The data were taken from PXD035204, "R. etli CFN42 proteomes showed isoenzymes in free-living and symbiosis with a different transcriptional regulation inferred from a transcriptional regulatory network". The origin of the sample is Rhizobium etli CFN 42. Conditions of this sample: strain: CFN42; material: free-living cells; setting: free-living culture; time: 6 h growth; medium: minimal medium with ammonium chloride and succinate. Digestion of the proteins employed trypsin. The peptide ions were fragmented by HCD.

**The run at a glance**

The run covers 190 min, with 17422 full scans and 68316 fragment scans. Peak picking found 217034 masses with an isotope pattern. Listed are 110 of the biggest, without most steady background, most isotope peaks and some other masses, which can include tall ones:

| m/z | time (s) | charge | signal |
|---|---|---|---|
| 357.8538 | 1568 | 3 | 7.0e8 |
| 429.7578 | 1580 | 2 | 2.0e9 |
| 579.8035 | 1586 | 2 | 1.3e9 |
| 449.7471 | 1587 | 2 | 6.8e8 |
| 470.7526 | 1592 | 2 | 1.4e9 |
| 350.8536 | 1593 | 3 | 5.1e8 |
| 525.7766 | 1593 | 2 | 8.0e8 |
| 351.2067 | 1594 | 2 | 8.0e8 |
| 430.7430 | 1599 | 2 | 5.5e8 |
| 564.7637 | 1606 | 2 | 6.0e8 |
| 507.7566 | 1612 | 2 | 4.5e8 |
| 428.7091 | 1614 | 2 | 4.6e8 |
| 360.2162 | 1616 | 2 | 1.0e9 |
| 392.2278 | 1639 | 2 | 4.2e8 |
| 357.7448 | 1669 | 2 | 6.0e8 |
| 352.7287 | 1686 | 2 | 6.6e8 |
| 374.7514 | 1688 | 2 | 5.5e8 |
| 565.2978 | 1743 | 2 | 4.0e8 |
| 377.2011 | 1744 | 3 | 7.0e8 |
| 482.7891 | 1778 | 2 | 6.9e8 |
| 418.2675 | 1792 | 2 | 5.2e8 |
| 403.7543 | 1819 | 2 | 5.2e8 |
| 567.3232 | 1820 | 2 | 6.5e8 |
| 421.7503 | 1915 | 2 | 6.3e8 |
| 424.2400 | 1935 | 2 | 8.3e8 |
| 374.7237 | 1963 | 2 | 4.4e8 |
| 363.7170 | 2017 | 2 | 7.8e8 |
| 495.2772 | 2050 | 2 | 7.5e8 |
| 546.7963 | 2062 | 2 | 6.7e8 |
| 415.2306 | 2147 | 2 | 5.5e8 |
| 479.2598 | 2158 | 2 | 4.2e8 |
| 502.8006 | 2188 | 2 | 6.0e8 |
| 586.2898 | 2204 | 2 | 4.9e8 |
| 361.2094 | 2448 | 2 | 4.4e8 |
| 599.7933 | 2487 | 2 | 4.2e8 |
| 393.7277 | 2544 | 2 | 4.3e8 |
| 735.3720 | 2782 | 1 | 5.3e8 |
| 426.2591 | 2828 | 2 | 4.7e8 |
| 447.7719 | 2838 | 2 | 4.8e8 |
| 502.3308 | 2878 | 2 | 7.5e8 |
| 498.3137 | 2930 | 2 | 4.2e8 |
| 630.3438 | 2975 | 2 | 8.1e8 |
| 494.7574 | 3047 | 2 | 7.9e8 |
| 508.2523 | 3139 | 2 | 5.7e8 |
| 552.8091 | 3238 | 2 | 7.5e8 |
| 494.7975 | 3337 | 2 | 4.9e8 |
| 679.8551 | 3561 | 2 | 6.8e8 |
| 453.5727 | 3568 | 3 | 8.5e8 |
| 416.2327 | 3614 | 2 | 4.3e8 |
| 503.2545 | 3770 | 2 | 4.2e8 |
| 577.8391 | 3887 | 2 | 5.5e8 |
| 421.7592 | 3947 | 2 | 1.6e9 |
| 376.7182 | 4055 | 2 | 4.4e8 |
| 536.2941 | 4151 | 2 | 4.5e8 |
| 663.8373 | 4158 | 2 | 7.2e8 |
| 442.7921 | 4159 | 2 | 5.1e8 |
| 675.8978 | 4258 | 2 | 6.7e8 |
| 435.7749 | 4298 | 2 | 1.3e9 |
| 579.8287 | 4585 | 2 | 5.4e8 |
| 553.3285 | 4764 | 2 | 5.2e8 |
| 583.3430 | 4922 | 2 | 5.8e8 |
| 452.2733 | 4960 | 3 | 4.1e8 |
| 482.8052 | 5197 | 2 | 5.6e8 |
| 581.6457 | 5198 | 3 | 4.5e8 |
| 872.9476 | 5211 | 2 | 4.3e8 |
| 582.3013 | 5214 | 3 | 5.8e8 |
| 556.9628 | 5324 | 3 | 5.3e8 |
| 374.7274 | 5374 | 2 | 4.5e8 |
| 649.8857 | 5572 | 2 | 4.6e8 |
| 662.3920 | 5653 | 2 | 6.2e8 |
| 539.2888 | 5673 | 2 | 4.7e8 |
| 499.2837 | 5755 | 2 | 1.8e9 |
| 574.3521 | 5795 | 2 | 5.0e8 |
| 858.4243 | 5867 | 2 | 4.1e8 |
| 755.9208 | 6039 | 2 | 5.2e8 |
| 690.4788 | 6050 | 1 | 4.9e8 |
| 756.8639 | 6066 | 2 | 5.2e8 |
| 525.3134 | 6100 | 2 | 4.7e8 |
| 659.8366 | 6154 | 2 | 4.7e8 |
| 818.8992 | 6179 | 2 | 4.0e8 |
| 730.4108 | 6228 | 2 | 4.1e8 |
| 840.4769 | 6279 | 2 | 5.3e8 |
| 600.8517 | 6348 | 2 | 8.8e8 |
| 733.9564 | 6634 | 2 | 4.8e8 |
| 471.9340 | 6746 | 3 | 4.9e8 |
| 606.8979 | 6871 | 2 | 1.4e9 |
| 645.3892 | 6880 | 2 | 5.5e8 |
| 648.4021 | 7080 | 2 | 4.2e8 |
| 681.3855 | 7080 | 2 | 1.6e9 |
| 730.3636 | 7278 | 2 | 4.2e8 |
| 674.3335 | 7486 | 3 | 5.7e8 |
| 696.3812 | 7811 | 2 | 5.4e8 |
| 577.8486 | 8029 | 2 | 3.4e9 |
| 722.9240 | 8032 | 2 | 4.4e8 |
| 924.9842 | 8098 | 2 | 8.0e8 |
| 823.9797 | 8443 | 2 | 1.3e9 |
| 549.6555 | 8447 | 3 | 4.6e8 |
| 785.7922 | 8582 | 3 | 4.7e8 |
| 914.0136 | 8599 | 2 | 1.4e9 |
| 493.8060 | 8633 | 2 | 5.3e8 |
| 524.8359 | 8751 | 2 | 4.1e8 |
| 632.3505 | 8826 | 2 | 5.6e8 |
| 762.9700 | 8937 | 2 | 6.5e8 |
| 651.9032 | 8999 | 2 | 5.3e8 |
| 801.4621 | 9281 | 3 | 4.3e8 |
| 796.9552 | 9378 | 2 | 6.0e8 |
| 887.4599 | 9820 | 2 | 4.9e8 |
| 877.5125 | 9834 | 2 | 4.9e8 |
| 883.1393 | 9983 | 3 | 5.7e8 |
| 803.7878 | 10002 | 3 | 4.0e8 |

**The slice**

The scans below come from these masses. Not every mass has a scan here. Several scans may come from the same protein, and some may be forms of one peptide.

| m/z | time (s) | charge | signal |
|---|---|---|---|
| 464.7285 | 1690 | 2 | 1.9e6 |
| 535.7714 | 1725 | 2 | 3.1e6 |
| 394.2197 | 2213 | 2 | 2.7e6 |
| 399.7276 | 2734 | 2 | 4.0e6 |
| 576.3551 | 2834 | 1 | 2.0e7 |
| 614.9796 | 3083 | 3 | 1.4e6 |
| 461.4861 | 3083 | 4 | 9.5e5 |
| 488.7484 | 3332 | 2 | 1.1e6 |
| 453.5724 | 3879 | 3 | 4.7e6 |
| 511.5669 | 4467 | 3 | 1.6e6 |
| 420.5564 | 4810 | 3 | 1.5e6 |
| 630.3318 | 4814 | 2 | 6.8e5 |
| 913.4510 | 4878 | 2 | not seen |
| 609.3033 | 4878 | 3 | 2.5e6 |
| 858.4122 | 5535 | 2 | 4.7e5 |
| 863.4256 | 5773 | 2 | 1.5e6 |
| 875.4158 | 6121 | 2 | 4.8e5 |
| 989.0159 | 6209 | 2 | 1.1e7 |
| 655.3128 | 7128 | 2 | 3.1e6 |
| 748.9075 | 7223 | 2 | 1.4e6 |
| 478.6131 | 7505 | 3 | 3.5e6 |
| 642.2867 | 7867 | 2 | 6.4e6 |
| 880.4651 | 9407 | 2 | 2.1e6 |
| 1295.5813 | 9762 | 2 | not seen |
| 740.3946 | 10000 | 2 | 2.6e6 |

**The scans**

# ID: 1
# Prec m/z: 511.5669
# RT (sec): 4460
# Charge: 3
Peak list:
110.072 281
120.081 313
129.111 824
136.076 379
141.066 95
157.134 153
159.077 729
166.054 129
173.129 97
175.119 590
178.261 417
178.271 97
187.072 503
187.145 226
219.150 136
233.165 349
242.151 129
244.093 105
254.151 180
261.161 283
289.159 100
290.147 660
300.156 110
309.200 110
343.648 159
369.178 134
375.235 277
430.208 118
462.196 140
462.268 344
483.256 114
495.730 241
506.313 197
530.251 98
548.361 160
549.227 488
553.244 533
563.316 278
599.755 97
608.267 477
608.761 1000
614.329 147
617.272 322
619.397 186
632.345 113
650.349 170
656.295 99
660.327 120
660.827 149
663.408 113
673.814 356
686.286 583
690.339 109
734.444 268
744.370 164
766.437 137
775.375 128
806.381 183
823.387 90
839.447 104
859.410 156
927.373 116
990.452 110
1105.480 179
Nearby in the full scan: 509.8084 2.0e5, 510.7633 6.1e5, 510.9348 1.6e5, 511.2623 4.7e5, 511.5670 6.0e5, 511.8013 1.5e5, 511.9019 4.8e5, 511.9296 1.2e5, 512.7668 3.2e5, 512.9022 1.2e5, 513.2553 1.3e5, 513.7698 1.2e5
Assignments: no assignments
Likeliest peptide: no reliable match

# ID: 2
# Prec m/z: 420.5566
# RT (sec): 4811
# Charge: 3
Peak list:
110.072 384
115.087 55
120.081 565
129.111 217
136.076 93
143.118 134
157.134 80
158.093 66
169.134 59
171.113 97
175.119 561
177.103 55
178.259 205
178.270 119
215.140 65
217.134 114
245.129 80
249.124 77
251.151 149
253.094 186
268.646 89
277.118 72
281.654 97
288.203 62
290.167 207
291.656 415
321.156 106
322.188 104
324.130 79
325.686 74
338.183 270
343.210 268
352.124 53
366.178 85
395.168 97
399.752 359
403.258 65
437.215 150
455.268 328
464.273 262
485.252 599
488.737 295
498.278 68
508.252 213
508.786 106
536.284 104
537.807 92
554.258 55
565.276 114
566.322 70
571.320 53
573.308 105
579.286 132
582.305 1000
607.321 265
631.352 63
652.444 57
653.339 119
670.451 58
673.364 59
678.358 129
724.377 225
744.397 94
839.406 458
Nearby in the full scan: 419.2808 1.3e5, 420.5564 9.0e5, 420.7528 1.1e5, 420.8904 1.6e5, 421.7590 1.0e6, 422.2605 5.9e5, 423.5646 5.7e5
Assignments:
mz,ion
175.119,y1 +R
338.183,y2 +Y
485.252,y3 +F
582.305,y4 +P
291.656,y4 2+
653.339,y5 +A
724.377,y6 +A
839.406,y7 +D
488.737,y8 2+ +H
171.113,b2 +VA
536.284,b5 +LHD
268.646,b5 2+
607.321,b6 +A
678.358,b7 +A
158.093,y1-NH3
321.156,y2-NH3
565.276,y4-NH3
143.118,a2
217.134,internal-PF-CO
245.129,internal-PF
251.151,internal-LH
253.094,internal-HD
322.188,internal-ALH
324.130,internal-HDA
366.178,internal-LHD
395.168,internal-HDAA
437.215,internal-ALHD
110.072,Imm-H
120.081,Imm-F
136.076,Imm-Y
Likeliest peptide: VALHDAAPFYR
Estimated probability: 0.99
From: Probable transcriptional regulator protein (RHE_CH02582, Q2K731)

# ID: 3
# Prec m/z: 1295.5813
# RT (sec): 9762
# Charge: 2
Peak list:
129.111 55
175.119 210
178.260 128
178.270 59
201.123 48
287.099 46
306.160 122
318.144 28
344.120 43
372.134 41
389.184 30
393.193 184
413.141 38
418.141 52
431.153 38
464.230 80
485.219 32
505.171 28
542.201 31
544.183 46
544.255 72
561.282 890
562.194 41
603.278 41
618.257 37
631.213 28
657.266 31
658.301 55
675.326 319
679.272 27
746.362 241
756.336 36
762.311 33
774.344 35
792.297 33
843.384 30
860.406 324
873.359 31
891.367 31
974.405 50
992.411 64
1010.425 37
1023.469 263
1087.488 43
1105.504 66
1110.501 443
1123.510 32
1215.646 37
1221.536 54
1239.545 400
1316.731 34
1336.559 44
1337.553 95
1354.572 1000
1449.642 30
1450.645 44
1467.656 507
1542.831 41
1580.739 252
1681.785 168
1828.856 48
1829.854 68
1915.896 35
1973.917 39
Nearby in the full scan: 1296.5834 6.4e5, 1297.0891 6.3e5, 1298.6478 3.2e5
Assignments:
mz,ion
175.119,y1 +R
306.160,y2 +M
393.193,y3 +S
464.230,y4 +A
561.282,y5 +P
675.326,y6 +N
746.362,y7 +A
860.406,y8 +N
1023.469,y9 +Y
1110.501,y10 +S
1239.545,y11 +E
1354.572,y12 +D
1467.656,y13 +I
1580.739,y14 +L
1681.785,y15 +T
1828.856,y16 +F
1915.896,y17 +S
201.123,b2 +LS
389.184,b4 +MG
618.257,b7 +GGN(deam)
762.311,b9 +GS
1010.425,b11 +FT
1123.510,b12 +L
544.255,y5-NH3
658.301,y6-NH3
843.384,y8-NH3
1221.536,y11-H2O
1336.559,y12-H2O
1337.553,y12-NH3
1449.642,y13-H2O
485.219,b6-H2O
657.266,b8-H2O
891.367,b10-H2O
992.411,b11-H2O
1105.504,b12-H2O
287.099,internal-GGGN(deam)
1450.645,y13-H2O 13C
1829.854,y16 13C
Likeliest peptide: LSMGGGN(deam)GSFTLIDESYNANPASMR
Estimated probability: 0.98
From: UDP-N-acetylmuramoyl-tripeptide--D-alanyl-D-alanine ligase (murF, Q2K6B7)

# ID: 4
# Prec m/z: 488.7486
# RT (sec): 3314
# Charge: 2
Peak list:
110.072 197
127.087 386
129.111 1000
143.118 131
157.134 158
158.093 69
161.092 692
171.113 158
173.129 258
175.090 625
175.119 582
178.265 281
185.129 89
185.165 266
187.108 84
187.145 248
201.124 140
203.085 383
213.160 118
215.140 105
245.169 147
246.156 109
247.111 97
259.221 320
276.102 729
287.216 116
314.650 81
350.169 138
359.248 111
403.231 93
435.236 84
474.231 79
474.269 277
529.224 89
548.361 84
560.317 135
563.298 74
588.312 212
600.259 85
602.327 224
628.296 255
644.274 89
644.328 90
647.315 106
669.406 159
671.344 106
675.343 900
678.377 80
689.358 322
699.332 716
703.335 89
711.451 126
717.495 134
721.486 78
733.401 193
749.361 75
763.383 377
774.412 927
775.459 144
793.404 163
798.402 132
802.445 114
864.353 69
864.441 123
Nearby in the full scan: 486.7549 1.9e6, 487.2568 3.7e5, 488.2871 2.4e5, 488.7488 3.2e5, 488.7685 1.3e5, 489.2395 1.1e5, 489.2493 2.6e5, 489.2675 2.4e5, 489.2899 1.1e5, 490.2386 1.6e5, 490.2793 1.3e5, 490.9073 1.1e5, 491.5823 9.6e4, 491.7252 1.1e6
Assignments:
mz,ion
175.119,y1 +R
403.231,y3 +LD
474.269,y4 +A
588.312,y5 +N
675.343,y6 +S
774.412,y7 +V
203.085,b2 +AM
158.093,y1-NH3
175.090,a2
Likeliest peptide: AMVSNALDR
Estimated probability: 0.99
From: Hypothetical conserved protein (RHE_CH02575, Q2K737)

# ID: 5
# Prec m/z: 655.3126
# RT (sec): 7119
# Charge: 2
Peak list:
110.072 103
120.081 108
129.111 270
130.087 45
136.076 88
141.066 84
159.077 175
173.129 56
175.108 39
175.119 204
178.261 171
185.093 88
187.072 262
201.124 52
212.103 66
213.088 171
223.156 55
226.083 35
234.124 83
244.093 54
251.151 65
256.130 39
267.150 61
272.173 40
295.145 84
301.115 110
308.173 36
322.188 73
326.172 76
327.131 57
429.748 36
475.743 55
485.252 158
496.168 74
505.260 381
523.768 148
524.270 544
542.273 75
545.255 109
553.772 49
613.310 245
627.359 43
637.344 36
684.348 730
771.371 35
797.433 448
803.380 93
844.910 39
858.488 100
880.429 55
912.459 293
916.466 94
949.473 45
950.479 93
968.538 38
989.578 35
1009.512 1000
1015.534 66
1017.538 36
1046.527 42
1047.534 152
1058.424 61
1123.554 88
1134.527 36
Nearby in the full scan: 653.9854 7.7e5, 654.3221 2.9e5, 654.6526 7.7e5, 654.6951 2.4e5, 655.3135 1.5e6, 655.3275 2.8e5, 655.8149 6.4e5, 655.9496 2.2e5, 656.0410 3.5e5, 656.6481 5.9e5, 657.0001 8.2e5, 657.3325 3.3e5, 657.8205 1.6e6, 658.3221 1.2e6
Assignments:
mz,ion
175.119,y1 +R
322.188,y2 +F
485.252,y3 +Y
613.310,y4 +Q
684.348,y5 +A
797.433,y6 +I
912.459,y7 +D
1009.512,y8 +P
505.260,y8 2+
1123.554,y9 +N
187.072,b2 +GE
301.115,b3 +N
553.772,y9-NH3 2+
496.168,b5-NH3
159.077,a2
185.093,internal-PD-CO
212.103,internal-NP
213.088,internal-PD
226.083,internal-EN-H2O
244.093,internal-EN
326.172,internal-PDI
327.131,internal-NPD
120.081,Imm-F
136.076,Imm-Y
Likeliest peptide: GENPDIAQYFR
Estimated probability: 0.99
From: Probable aliphatic sulphonate ABC transporter, substrate-binding protein (RHE_PC00167, Q2K1L1)

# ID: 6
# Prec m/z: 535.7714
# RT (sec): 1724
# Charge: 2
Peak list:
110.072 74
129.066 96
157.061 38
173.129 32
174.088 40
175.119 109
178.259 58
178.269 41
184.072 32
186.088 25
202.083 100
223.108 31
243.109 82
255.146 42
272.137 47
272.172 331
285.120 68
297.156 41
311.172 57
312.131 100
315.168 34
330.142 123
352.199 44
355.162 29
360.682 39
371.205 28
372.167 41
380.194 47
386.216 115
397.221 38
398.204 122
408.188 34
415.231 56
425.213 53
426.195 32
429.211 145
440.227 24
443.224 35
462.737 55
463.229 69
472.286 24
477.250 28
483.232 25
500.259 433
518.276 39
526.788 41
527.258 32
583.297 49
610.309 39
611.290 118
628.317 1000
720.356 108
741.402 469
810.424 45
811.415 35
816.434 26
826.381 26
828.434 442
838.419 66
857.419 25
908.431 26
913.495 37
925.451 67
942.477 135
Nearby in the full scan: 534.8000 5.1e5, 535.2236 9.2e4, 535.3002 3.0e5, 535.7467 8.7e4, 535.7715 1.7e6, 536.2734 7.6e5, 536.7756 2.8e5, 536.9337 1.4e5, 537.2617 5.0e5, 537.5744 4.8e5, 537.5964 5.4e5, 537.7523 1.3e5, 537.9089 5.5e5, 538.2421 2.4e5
Assignments:
mz,ion
175.119,y1 +R
272.172,y2 +P
386.216,y3 +N
500.259,y4 +N
628.317,y5 +Q
741.402,y6 +L
371.205,y6 2+
828.434,y7 +S
942.477,y8 +N
129.066,b2 +GA
243.109,b3 +N
330.142,b4 +S
443.224,b5 +L
255.146,y2-NH3
483.232,y4-NH3
611.290,y5-NH3
810.424,y7-H2O
811.415,y7-NH3
925.451,y8-NH3
462.737,y8-H2O 2+
463.229,y8-NH3 2+
312.131,b4-H2O
425.213,b5-H2O
426.195,b5-NH3
415.231,a5
527.258,precursor-NH3 2+
174.088,internal-NS-CO
184.072,internal-NS-H2O
186.088,internal-AN
202.083,internal-NS
297.156,internal-NSL-H2O
315.168,internal-NSL
Likeliest peptide: GANSLQNNPR
Estimated probability: 0.99
From: Hypothetical conserved protein (RHE_CH02575, Q2K737)

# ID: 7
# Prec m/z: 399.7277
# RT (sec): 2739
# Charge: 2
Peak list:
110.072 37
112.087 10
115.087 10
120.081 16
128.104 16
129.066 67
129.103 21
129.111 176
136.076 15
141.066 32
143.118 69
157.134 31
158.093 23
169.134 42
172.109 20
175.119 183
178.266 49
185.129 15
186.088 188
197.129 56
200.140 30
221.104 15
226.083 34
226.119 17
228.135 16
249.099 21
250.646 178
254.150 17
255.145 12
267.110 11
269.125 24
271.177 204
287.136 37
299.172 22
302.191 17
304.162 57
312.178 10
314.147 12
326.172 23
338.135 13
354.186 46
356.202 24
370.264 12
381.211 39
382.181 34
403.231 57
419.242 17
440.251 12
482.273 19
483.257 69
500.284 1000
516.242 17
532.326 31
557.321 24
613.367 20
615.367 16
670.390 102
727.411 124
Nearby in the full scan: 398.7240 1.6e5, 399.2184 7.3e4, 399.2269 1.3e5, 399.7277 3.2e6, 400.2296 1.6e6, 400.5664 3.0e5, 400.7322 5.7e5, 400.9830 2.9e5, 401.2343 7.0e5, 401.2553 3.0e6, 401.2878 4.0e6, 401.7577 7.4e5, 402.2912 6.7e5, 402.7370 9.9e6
Assignments:
mz,ion
175.119,y1 +R
304.162,y2 +E
403.231,y3 +V
500.284,y4 +P
250.646,y4 2+
613.367,y5 +L
670.390,y6 +G
727.411,y7 +G
129.066,b2 +AG
186.088,b3 +G
299.172,b4 +L
287.136,y2-NH3
482.273,y4-H2O
483.257,y4-NH3
158.093,a3
271.177,a4
169.134,internal-PV-CO
197.129,internal-PV
228.135,internal-GGL
326.172,internal-PVE
112.087,Imm-R-NH3
Likeliest peptide: AGGLPVER
Estimated probability: 0.99
From: Probable aliphatic sulphonate ABC transporter, substrate-binding protein (RHE_PC00167, Q2K1L1)

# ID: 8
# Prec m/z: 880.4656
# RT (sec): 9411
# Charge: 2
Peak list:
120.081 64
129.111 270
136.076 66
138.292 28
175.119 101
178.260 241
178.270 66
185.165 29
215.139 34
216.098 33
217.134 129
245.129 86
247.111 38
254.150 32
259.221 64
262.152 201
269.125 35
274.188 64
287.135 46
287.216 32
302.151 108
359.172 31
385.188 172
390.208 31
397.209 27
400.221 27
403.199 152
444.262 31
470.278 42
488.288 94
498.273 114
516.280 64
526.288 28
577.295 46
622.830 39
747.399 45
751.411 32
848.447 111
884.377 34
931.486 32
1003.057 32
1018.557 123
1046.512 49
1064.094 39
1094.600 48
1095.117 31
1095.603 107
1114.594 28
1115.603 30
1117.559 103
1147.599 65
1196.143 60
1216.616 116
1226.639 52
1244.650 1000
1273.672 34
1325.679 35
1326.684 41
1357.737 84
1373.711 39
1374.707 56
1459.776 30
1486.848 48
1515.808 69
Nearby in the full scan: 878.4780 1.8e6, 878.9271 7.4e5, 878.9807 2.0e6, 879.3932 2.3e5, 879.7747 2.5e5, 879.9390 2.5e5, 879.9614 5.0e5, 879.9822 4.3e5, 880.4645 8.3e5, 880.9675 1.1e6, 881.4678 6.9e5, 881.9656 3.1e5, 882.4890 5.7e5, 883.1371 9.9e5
Assignments:
mz,ion
175.119,y1 +R
262.152,y2 +S
577.295,y5 +SID
747.399,y7 +GI
848.447,y8 +T
1018.557,y10 +GI
1147.599,y11 +E
1244.650,y12 +P
622.830,y12 2+
1357.737,y13 +L
1515.808,y15 +GT
245.129,b2 +PF
302.151,b3 +G
403.199,b4 +T
516.280,b5 +L
359.172,y3-H2O
1226.639,y12-H2O
385.188,b4-H2O
498.273,b5-H2O
217.134,a2
488.288,a5
215.139,internal-TL
397.209,internal-LPEG
120.081,Imm-F
Likeliest peptide: PFGTLPEGITGISIDSR
Estimated probability: 0.99
From: UDP-N-acetylmuramoyl-tripeptide--D-alanyl-D-alanine ligase (murF, Q2K6B7)

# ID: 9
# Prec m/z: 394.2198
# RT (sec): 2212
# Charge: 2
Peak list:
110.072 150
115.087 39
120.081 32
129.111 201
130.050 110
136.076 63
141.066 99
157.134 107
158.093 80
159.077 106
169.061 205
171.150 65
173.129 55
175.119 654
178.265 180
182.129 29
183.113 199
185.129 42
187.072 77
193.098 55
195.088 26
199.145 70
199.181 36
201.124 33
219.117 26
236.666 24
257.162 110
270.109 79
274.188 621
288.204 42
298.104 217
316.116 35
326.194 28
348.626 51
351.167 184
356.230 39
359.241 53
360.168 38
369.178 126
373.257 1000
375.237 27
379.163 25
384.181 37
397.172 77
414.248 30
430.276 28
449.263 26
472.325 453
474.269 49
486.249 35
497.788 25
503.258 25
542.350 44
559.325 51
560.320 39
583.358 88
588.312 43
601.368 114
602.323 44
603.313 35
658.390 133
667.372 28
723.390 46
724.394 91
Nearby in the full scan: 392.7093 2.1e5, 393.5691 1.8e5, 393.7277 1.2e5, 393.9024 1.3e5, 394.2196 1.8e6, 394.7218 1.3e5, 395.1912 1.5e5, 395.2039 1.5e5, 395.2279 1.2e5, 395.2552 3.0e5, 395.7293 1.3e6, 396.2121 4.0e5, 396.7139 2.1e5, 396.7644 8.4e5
Assignments:
mz,ion
175.119,y1 +R
274.188,y2 +V
373.257,y3 +V
472.325,y4 +V
236.666,y4 2+
601.368,y5 +E
658.390,y6 +G
187.072,b2 +EG
316.116,b3 +E
158.093,y1-NH3
257.162,y2-NH3
356.230,y3-NH3
583.358,y5-H2O
169.061,b2-H2O
298.104,b3-H2O
397.172,b4-H2O
159.077,a2
171.150,internal-VV-CO
199.145,internal-VV
Likeliest peptide: EGEVVVR
Estimated probability: 0.99
From: Probable isochorismatase protein (RHE_CH02341, Q2K7R5)

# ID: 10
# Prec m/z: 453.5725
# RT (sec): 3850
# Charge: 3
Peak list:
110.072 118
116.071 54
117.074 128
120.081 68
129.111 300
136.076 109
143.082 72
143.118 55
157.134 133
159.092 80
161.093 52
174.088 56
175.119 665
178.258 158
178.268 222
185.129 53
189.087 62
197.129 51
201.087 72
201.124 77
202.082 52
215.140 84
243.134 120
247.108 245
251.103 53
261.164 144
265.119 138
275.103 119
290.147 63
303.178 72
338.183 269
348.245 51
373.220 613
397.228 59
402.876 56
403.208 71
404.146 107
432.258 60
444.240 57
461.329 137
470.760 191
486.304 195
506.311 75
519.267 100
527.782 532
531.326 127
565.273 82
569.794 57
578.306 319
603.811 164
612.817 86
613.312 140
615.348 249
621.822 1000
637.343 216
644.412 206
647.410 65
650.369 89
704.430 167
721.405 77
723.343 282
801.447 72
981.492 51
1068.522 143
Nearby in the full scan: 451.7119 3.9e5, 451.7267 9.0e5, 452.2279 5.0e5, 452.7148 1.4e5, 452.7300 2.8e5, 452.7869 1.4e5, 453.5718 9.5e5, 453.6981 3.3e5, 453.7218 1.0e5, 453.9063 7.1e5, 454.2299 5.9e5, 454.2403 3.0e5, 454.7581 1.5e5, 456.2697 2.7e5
Assignments: no assignments
Likeliest peptide: not identified

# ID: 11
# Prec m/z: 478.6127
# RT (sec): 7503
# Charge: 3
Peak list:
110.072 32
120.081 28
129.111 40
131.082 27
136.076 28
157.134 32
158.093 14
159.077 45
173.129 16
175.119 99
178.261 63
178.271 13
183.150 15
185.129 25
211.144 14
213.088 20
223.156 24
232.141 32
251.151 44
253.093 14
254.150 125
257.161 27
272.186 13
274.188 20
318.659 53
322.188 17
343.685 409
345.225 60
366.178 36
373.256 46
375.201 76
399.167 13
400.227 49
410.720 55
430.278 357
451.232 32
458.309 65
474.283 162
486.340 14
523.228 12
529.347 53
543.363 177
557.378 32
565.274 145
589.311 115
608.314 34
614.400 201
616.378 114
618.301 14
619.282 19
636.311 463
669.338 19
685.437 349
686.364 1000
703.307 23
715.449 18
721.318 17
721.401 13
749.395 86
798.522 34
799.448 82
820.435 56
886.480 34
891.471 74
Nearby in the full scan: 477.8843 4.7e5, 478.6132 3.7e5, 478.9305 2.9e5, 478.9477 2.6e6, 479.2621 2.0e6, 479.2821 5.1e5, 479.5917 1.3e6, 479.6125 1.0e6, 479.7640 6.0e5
Assignments:
mz,ion
175.119,y1 +R
274.188,y2 +V
373.256,y3 +V
430.278,y4 +G
543.363,y5 +L
272.186,y5 2+
614.400,y6 +A
685.437,y7 +A
798.522,y8 +L
251.151,b2 +HI
322.188,b3 +A
451.232,b4 +E
565.274,b5 +N
636.311,b6 +A
318.659,b6 2+
749.395,b7 +L
375.201,b7 2+
820.435,b8 +A
410.720,b8 2+
891.471,b9 +A
158.093,y1-NH3
257.161,y2-NH3
618.301,b6-H2O
619.282,b6-NH3
223.156,a2
608.314,a6
721.401,a7
157.134,internal-IA-CO
185.129,internal-IA
110.072,Imm-H
Likeliest peptide: HIAENALAALGVVR
Estimated probability: 0.99
From: UDP-N-acetylmuramoyl-tripeptide--D-alanyl-D-alanine ligase (murF, Q2K6B7)
Another precursor seems to contribute: ASLPDWLR (2+), giving b2 159.077, y3 474.283, y4 589.311, y5 686.364, y6 799.448, y7 886.480

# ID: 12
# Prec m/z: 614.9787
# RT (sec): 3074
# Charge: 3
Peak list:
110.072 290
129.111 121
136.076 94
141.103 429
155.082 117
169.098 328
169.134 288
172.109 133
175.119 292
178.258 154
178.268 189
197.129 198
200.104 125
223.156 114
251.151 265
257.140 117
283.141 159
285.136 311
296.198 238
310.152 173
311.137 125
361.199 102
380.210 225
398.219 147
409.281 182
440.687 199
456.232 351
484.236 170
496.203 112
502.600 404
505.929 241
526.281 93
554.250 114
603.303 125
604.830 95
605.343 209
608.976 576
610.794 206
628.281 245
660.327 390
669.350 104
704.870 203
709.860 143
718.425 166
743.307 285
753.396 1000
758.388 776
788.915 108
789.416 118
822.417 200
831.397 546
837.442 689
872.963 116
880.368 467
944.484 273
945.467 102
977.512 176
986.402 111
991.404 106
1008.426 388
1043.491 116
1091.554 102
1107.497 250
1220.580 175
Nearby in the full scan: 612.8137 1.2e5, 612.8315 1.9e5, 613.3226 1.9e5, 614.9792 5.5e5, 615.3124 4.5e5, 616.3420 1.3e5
Assignments:
mz,ion
175.119,y1 +R
456.232,y4 +SGH
628.281,y6 +GD
743.307,y7 +D
880.368,y8 +H
440.687,y8 2+
1008.426,y9 +Q
1107.497,y10 +V
554.250,y10 2+
1220.580,y11 +L
610.794,y11 2+
660.327,y12 2+ +V
709.860,y13 2+ +V
758.388,y14 2+ +P
822.417,y16 2+ +GA
200.104,b2 +QA
991.404,y9-NH3
496.203,y9-NH3 2+
310.152,b4-H2O
311.137,b4-NH3
605.343,b7-H2O
718.425,b8-H2O
172.109,a2
608.976,precursor-H2O 3+
141.103,internal-AP-CO
169.098,internal-AP
169.134,internal-PV-CO
197.129,internal-PV
296.198,internal-PVV
409.281,internal-PVVL
110.072,Imm-H
Likeliest peptide: QAGAPVVLVQHDGDSGHR
Estimated probability: 0.99
From: Probable isochorismatase protein (RHE_CH02341, Q2K7R5)

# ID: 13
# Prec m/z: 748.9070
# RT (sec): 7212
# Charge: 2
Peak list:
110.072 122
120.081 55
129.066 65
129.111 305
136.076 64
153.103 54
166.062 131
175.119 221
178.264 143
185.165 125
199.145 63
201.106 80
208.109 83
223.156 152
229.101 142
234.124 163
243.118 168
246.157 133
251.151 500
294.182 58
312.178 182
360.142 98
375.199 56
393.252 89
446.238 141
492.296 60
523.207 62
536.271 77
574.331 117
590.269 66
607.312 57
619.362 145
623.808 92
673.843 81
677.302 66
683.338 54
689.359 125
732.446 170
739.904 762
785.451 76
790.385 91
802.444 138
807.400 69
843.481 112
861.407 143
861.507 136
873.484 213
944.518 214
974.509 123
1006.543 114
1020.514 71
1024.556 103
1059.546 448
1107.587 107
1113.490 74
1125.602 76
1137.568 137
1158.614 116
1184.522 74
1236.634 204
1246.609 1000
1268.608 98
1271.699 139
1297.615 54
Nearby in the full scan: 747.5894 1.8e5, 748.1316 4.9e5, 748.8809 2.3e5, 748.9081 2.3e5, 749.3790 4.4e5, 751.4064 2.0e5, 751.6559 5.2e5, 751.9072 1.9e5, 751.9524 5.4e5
Assignments:
mz,ion
175.119,y1 +R
246.157,y2 +A
574.331,y5 +QTV
689.359,y6 +D
802.444,y7 +L
873.484,y8 +A
944.518,y9 +A
1059.546,y10 +D
1158.614,y11 +V
1271.699,y12 +L
208.109,b2-H2O
536.271,b5-NH3
607.312,b6-NH3
739.904,precursor-H2O 2+
Likeliest peptide: QPLVDAALDQTVAR
Estimated probability: 0.99
From: Probable isochorismatase protein (RHE_CH02341, Q2K7R5)

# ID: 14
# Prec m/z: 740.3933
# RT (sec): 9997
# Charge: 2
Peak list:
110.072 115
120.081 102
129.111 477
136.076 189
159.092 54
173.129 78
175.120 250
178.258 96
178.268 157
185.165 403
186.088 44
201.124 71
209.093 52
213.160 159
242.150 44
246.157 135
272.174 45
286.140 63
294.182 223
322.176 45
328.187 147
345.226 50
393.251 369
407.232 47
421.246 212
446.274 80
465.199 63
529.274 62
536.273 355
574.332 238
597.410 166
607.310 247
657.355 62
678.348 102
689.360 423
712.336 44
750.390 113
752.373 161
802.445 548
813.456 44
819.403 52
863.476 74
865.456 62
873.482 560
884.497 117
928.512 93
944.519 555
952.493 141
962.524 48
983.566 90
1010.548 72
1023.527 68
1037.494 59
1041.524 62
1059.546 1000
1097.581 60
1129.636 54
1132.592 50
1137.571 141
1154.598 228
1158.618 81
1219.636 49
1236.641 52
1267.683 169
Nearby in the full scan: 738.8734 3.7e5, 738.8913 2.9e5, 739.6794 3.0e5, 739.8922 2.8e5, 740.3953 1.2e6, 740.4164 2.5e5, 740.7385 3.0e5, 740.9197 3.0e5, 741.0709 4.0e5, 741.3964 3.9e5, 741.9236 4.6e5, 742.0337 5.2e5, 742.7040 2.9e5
Against scan 13, this peptide measures about 17.03 Da lighter. The peaks in common include scan 13's y2, y5, y6, y7, y8, y9, y10 and y11.
Assignments:
mz,ion
175.120,y1 +R
246.157,y2 +A
345.226,y3 +V
446.274,y4 +T
574.332,y5 +Q
689.360,y6 +D
802.445,y7 +L
873.482,y8 +A
944.519,y9 +A
1059.546,y10 +D
1158.618,y11 +V
209.093,b2 +(pyro)-QP
322.176,b3 +L
421.246,b4 +V
536.273,b5 +D
607.310,b6 +A
678.348,b7 +A
294.182,a3
393.251,a4
173.129,internal-TV-CO
185.165,internal-LV-CO
201.124,internal-TV
213.160,internal-LV
286.140,internal-VDA
328.187,internal-LVD
Likeliest peptide: (pyro)-QPLVDAALDQTVAR
Estimated probability: 0.99
From: Probable isochorismatase protein (RHE_CH02341, Q2K7R5)

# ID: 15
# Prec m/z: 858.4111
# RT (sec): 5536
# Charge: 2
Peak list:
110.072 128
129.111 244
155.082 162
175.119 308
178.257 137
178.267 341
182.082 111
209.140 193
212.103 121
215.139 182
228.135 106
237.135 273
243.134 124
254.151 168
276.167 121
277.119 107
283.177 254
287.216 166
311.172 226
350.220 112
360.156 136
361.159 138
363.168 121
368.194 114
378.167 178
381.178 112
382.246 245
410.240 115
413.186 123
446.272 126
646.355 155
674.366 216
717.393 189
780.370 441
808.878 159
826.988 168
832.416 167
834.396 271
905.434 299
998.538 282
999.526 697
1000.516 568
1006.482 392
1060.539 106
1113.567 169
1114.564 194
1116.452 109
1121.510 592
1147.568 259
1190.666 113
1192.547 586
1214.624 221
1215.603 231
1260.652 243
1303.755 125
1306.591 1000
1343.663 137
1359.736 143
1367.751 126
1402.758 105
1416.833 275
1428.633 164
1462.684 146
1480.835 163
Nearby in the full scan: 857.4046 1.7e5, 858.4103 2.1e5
Assignments:
mz,ion
175.119,y1 +R
276.167,y2 +T
674.366,y6
834.396,y7 +C(cam)
905.434,y8 +A
1006.482,y9 +T
1121.510,y10 +D
1192.547,y11 +A
1306.591,y12 +N
1462.684,y14 +GV
780.370,y15 2+ +P
808.878,y16 2+ +G
254.151,b3 +VGP
311.172,b4 +G
410.240,b5 +V
283.177,a4
382.246,a5
212.103,internal-GPG
368.194,internal-PGVN
Likeliest peptide: VGPGVNADTAC(cam)GPMITR
Estimated probability: 0.99
From: Succinate-semialdehyde dehydrogenase protein (gabDf2, Q2JYT2)

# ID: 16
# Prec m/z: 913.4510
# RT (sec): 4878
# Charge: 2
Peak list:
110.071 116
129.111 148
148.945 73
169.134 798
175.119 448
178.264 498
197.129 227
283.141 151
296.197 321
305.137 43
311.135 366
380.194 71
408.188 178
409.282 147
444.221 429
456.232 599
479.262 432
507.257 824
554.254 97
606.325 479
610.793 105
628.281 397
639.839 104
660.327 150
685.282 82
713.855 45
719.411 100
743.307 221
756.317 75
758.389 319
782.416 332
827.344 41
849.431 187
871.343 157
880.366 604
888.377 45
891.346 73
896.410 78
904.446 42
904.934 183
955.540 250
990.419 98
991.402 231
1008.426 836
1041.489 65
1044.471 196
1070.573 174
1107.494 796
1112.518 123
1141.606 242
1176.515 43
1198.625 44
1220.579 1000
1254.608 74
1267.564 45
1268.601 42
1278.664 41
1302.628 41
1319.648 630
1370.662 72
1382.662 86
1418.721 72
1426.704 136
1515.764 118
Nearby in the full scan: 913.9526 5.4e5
Compared with scan 12, the neutral mass is about 17.03 Da lighter. Recurring here: scan 12's y8, y9, y10, y10 2+, y11, y11 2+, y12 2+ and y14 2+.
Assignments:
mz,ion
175.119,y1 +R
456.232,y4 +SGH
628.281,y6 +GD
743.307,y7 +D
880.366,y8 +H
1008.426,y9 +Q
1107.494,y10 +V
554.254,y10 2+
1220.579,y11 +L
610.793,y11 2+
1319.648,y12 +V
660.327,y12 2+
1418.721,y13 +V
1515.764,y14 +P
758.389,y14 2+
311.135,b4
408.188,b5 +P
507.257,b6 +V
606.325,b7 +V
719.411,b8 +L
1198.625,b12
1370.662,b14 +GD
990.419,y9-H2O
991.402,y9-NH3
1302.628,y12-NH3
849.431,y17-NH3 2+
283.141,a4
380.194,a5
479.262,a6
904.446,precursor-H2O 2+
904.934,precursor-NH3 2+
169.134,internal-PV-CO
197.129,internal-PV
296.197,internal-PVV
409.282,internal-PVVL
110.071,Imm-H
Likeliest peptide: (pyro)-QAGAPVVLVQHDGDSGHR
Estimated probability: 0.99
From: Probable isochorismatase protein (RHE_CH02341, Q2K7R5)

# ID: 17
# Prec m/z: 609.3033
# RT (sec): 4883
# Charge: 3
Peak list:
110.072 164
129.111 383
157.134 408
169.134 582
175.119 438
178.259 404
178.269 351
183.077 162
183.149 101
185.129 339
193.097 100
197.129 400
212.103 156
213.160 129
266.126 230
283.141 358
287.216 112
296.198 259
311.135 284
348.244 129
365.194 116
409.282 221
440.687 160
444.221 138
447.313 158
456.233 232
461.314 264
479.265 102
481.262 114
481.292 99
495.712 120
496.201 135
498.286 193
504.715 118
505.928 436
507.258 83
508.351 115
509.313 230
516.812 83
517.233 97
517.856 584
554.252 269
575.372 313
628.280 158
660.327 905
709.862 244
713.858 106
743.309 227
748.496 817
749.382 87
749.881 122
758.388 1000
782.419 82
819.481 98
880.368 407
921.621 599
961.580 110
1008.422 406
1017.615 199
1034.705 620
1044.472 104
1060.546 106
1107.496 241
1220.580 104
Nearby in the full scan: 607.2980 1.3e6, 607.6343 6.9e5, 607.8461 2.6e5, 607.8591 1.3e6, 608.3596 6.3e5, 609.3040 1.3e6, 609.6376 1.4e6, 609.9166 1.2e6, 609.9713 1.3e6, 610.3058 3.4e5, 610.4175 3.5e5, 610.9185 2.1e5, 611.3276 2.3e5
The same neutral mass as scan 16, at another charge and at about the same time. Shared peaks include scan 16's y7, y8, y9, y10, y10 2+, y11, y12 2+ and y14 2+.
Assignments:
mz,ion
175.119,y1 +R
456.233,y4 +SGH
628.280,y6 +GD
743.309,y7 +D
880.368,y8 +H
440.687,y8 2+
1008.422,y9 +Q
504.715,y9 2+
1107.496,y10 +V
554.252,y10 2+
1220.580,y11 +L
660.327,y12 2+ +V
709.862,y13 2+ +V
758.388,y14 2+ +P
183.077,b2 +(pyro)-QA
311.135,b4 +GA
507.258,b6 +PV
495.712,y9-H2O 2+
496.201,y9-NH3 2+
749.382,y14-H2O 2+
749.881,y14-NH3 2+
212.103,a3
283.141,a4
479.265,a6
296.198,internal-PVV
365.194,internal-VQH
409.282,internal-PVVL
508.351,internal-PVVLV
110.072,Imm-H
Likeliest peptide: (pyro)-QAGAPVVLVQHDGDSGHR
Estimated probability: 0.99
From: Probable isochorismatase protein (RHE_CH02341, Q2K7R5)

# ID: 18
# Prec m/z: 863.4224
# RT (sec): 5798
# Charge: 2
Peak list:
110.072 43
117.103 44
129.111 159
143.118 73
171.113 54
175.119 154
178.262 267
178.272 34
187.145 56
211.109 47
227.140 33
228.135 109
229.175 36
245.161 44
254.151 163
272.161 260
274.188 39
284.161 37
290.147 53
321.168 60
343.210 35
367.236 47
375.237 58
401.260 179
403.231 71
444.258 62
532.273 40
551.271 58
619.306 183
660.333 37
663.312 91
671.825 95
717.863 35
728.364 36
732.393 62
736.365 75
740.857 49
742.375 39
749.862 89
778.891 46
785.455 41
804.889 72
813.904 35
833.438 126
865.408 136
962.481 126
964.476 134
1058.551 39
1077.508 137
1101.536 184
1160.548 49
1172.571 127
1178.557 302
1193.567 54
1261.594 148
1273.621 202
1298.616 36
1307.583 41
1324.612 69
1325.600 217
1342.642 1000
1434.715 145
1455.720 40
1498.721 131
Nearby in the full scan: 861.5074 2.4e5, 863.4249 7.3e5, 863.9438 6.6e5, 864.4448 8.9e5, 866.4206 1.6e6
Assignments: no assignments
Likeliest peptide: unknown

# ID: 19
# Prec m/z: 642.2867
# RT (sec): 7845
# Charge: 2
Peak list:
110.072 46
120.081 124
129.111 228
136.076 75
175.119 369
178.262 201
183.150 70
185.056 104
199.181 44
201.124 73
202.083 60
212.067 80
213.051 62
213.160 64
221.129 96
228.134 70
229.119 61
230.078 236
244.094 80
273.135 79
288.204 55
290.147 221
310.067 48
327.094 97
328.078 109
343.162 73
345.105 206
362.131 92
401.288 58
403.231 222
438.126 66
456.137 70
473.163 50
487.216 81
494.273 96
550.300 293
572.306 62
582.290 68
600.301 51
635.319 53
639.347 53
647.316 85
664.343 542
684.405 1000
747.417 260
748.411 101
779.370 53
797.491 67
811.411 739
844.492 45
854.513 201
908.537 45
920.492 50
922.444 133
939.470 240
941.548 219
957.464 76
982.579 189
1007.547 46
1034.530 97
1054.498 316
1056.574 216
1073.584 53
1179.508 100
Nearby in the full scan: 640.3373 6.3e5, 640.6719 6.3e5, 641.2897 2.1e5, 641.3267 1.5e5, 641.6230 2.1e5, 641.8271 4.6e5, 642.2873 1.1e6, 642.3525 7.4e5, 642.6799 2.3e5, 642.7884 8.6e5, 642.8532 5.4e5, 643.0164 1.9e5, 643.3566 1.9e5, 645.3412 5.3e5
Assignments:
mz,ion
175.119,y1 +R
290.147,y2 +D
403.231,y3 +L
550.300,y4 +F
664.343,y5 +N
811.411,y6 +F
939.470,y7 +Q
1054.498,y8 +D
230.078,b2 +DN
345.105,b3 +D
473.163,b4 +Q
647.316,y5-NH3
922.444,y7-NH3
212.067,b2-H2O
213.051,b2-NH3
327.094,b3-H2O
328.078,b3-NH3
456.137,b4-NH3
202.083,a2
201.124,internal-LD-CO
229.119,internal-LD
244.094,internal-DQ
120.081,Imm-F
Likeliest peptide: DNDQFNFLDR
Estimated probability: 0.99
From: UDP-N-acetylmuramoyl-tripeptide--D-alanyl-D-alanine ligase (murF, Q2K6B7)

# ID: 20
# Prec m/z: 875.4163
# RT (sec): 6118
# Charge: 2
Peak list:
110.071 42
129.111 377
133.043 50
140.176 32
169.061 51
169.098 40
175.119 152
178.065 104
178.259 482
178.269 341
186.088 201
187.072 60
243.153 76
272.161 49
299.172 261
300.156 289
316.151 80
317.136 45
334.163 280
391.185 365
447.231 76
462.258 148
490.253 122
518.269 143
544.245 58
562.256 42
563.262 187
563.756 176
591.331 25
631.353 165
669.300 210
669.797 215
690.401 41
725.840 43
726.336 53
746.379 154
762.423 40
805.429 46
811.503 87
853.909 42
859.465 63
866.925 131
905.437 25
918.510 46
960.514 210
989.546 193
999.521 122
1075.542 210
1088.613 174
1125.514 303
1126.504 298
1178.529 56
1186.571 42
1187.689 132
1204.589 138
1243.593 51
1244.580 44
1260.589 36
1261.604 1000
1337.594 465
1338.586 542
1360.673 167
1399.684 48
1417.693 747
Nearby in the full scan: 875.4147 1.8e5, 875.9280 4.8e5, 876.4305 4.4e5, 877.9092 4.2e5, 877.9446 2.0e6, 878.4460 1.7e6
Assignments: no assignments
Likeliest peptide: no reliable match

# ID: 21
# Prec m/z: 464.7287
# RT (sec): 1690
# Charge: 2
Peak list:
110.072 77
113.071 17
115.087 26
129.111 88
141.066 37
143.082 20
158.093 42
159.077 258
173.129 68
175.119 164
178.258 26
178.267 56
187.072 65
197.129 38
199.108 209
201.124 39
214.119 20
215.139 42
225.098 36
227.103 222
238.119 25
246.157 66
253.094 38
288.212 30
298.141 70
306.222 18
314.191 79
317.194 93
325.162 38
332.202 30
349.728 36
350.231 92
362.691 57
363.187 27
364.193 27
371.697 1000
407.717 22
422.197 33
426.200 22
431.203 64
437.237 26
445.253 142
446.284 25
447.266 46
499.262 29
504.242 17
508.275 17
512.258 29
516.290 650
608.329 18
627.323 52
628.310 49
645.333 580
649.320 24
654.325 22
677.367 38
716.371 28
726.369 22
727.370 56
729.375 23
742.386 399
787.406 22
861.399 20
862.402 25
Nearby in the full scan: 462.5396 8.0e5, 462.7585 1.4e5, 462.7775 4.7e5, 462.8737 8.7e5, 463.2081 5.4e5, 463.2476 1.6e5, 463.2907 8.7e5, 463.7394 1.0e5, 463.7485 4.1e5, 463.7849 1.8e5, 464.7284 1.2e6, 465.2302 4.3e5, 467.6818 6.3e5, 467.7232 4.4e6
Assignments:
mz,ion
175.119,y1 +R
246.157,y2 +A
317.194,y3 +A
445.253,y4 +Q
516.290,y5 +A
645.333,y6 +E
742.386,y7 +P
371.697,y7 2+
187.072,b2 +DA
158.093,y1-NH3
499.262,y5-NH3
627.323,y6-H2O
628.310,y6-NH3
362.691,y7-H2O 2+
363.187,y7-NH3 2+
159.077,a2
115.087,internal-AA-CO
143.082,internal-AA
199.108,internal-PE-CO
227.103,internal-PE
298.141,internal-APE
426.200,internal-PEAQ
Likeliest peptide: DAPEAQAAR
Estimated probability: 0.99
From: Probable transcriptional regulator protein (RHE_CH02582, Q2K731)

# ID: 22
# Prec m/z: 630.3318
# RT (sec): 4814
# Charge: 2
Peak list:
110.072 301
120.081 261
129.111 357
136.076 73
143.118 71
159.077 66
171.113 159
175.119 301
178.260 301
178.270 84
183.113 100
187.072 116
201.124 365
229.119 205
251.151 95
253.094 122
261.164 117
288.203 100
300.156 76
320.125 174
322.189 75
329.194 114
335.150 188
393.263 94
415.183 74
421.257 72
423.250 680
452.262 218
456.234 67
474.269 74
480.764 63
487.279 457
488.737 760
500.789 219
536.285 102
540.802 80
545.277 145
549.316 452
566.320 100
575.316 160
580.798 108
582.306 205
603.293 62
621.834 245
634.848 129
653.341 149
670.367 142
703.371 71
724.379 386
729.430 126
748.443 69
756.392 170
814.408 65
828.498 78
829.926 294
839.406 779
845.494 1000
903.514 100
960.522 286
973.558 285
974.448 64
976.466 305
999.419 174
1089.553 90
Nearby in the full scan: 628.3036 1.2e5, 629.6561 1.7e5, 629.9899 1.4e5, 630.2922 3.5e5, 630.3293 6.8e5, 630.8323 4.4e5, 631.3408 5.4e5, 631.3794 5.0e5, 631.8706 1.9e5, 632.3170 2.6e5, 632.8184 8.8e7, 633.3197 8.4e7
Same neutral mass as scan 2, at another charge and at about the same time. Recurring here: scan 2's b2, b5, y1, y4, y5, y6, y7 and y8 2+.
Assignments:
mz,ion
175.119,y1 +R
582.306,y4 +PFY
653.341,y5 +A
724.379,y6 +A
839.406,y7 +D
976.466,y8 +H
488.737,y8 2+
1089.553,y9 +L
545.277,y9 2+
580.798,y10 2+ +A
171.113,b2 +VA
421.257,b4 +LH
536.285,b5 +D
143.118,a2
393.263,a4
322.189,internal-ALH
110.072,Imm-H
120.081,Imm-F
136.076,Imm-Y
Likeliest peptide: VALHDAAPFYR
Estimated probability: 0.99
From: Probable transcriptional regulator protein (RHE_CH02582, Q2K731)

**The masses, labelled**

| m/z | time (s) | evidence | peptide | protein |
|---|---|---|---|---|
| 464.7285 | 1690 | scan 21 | DAPEAQAAR | Probable transcriptional regulator protein (Q2K731) |
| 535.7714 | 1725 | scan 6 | GANSLQNNPR | Hypothetical conserved protein (Q2K737) |
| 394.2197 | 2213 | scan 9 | EGEVVVR | Probable isochorismatase protein (Q2K7R5) |
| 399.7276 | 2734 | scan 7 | AGGLPVER | Probable aliphatic sulphonate ABC transporter, substrate-binding protein (Q2K1L1) |
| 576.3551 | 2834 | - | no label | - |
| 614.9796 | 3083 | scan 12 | QAGAPVVLVQHDGDSGHR | Probable isochorismatase protein (Q2K7R5) |
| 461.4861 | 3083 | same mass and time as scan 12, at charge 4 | QAGAPVVLVQHDGDSGHR | Probable isochorismatase protein (Q2K7R5) |
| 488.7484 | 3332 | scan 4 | AMVSNALDR | Hypothetical conserved protein (Q2K737) |
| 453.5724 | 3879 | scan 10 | no label | - |
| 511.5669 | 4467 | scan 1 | no label | - |
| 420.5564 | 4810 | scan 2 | VALHDAAPFYR | Probable transcriptional regulator protein (Q2K731) |
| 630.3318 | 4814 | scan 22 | VALHDAAPFYR | Probable transcriptional regulator protein (Q2K731) |
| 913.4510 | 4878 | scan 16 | (pyro)-QAGAPVVLVQHDGDSGHR | Probable isochorismatase protein (Q2K7R5) |
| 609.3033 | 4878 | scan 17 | (pyro)-QAGAPVVLVQHDGDSGHR | Probable isochorismatase protein (Q2K7R5) |
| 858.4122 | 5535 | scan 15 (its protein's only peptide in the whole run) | VGPGVNADTAC(cam)GPMITR | gabDf2 (rests on one peptide) |
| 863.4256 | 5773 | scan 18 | no label | - |
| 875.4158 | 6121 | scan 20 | no label | - |
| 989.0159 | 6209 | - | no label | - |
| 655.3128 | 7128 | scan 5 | GENPDIAQYFR | Probable aliphatic sulphonate ABC transporter, substrate-binding protein (Q2K1L1) |
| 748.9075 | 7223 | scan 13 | QPLVDAALDQTVAR | Probable isochorismatase protein (Q2K7R5) |
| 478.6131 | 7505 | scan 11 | HIAENALAALGVVR | murF |
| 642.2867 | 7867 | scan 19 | DNDQFNFLDR | murF |
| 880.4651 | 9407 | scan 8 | PFGTLPEGITGISIDSR | murF |
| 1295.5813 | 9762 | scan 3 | LSMGGGN(deam)GSFTLIDESYNANPASMR | murF |
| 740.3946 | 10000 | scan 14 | (pyro)-QPLVDAALDQTVAR | Probable isochorismatase protein (Q2K7R5) |

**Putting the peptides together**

- Scans 2, 21 and 22: 2 peptides of Probable transcriptional regulator protein (RHE_CH02582, Q2K731). These scans cover residues 119-138 of its 216 residues.
- Scans 3, 8, 11 and 19: 4 peptides of UDP-N-acetylmuramoyl-tripeptide--D-alanyl-D-alanine ligase (murF, Q2K6B7). These scans cover residues 9-25, 218-227, 281-294 and 322-346 of its 470 residues.
- Scans 4 and 6: 2 peptides of Hypothetical conserved protein (RHE_CH02575, Q2K737). These scans cover residues 97-105 and 193-202 of its 290 residues.
- Scans 5 and 7: 2 peptides of Probable aliphatic sulphonate ABC transporter, substrate-binding protein (RHE_PC00167, Q2K1L1). These scans cover residues 268-278 and 284-291 of its 327 residues.
- Scans 9, 12, 13, 14, 16 and 17: 3 peptides of Probable isochorismatase protein (RHE_CH02341, Q2K7R5). These scans cover residues 24-37, 47-64 and 82-88 of its 186 residues.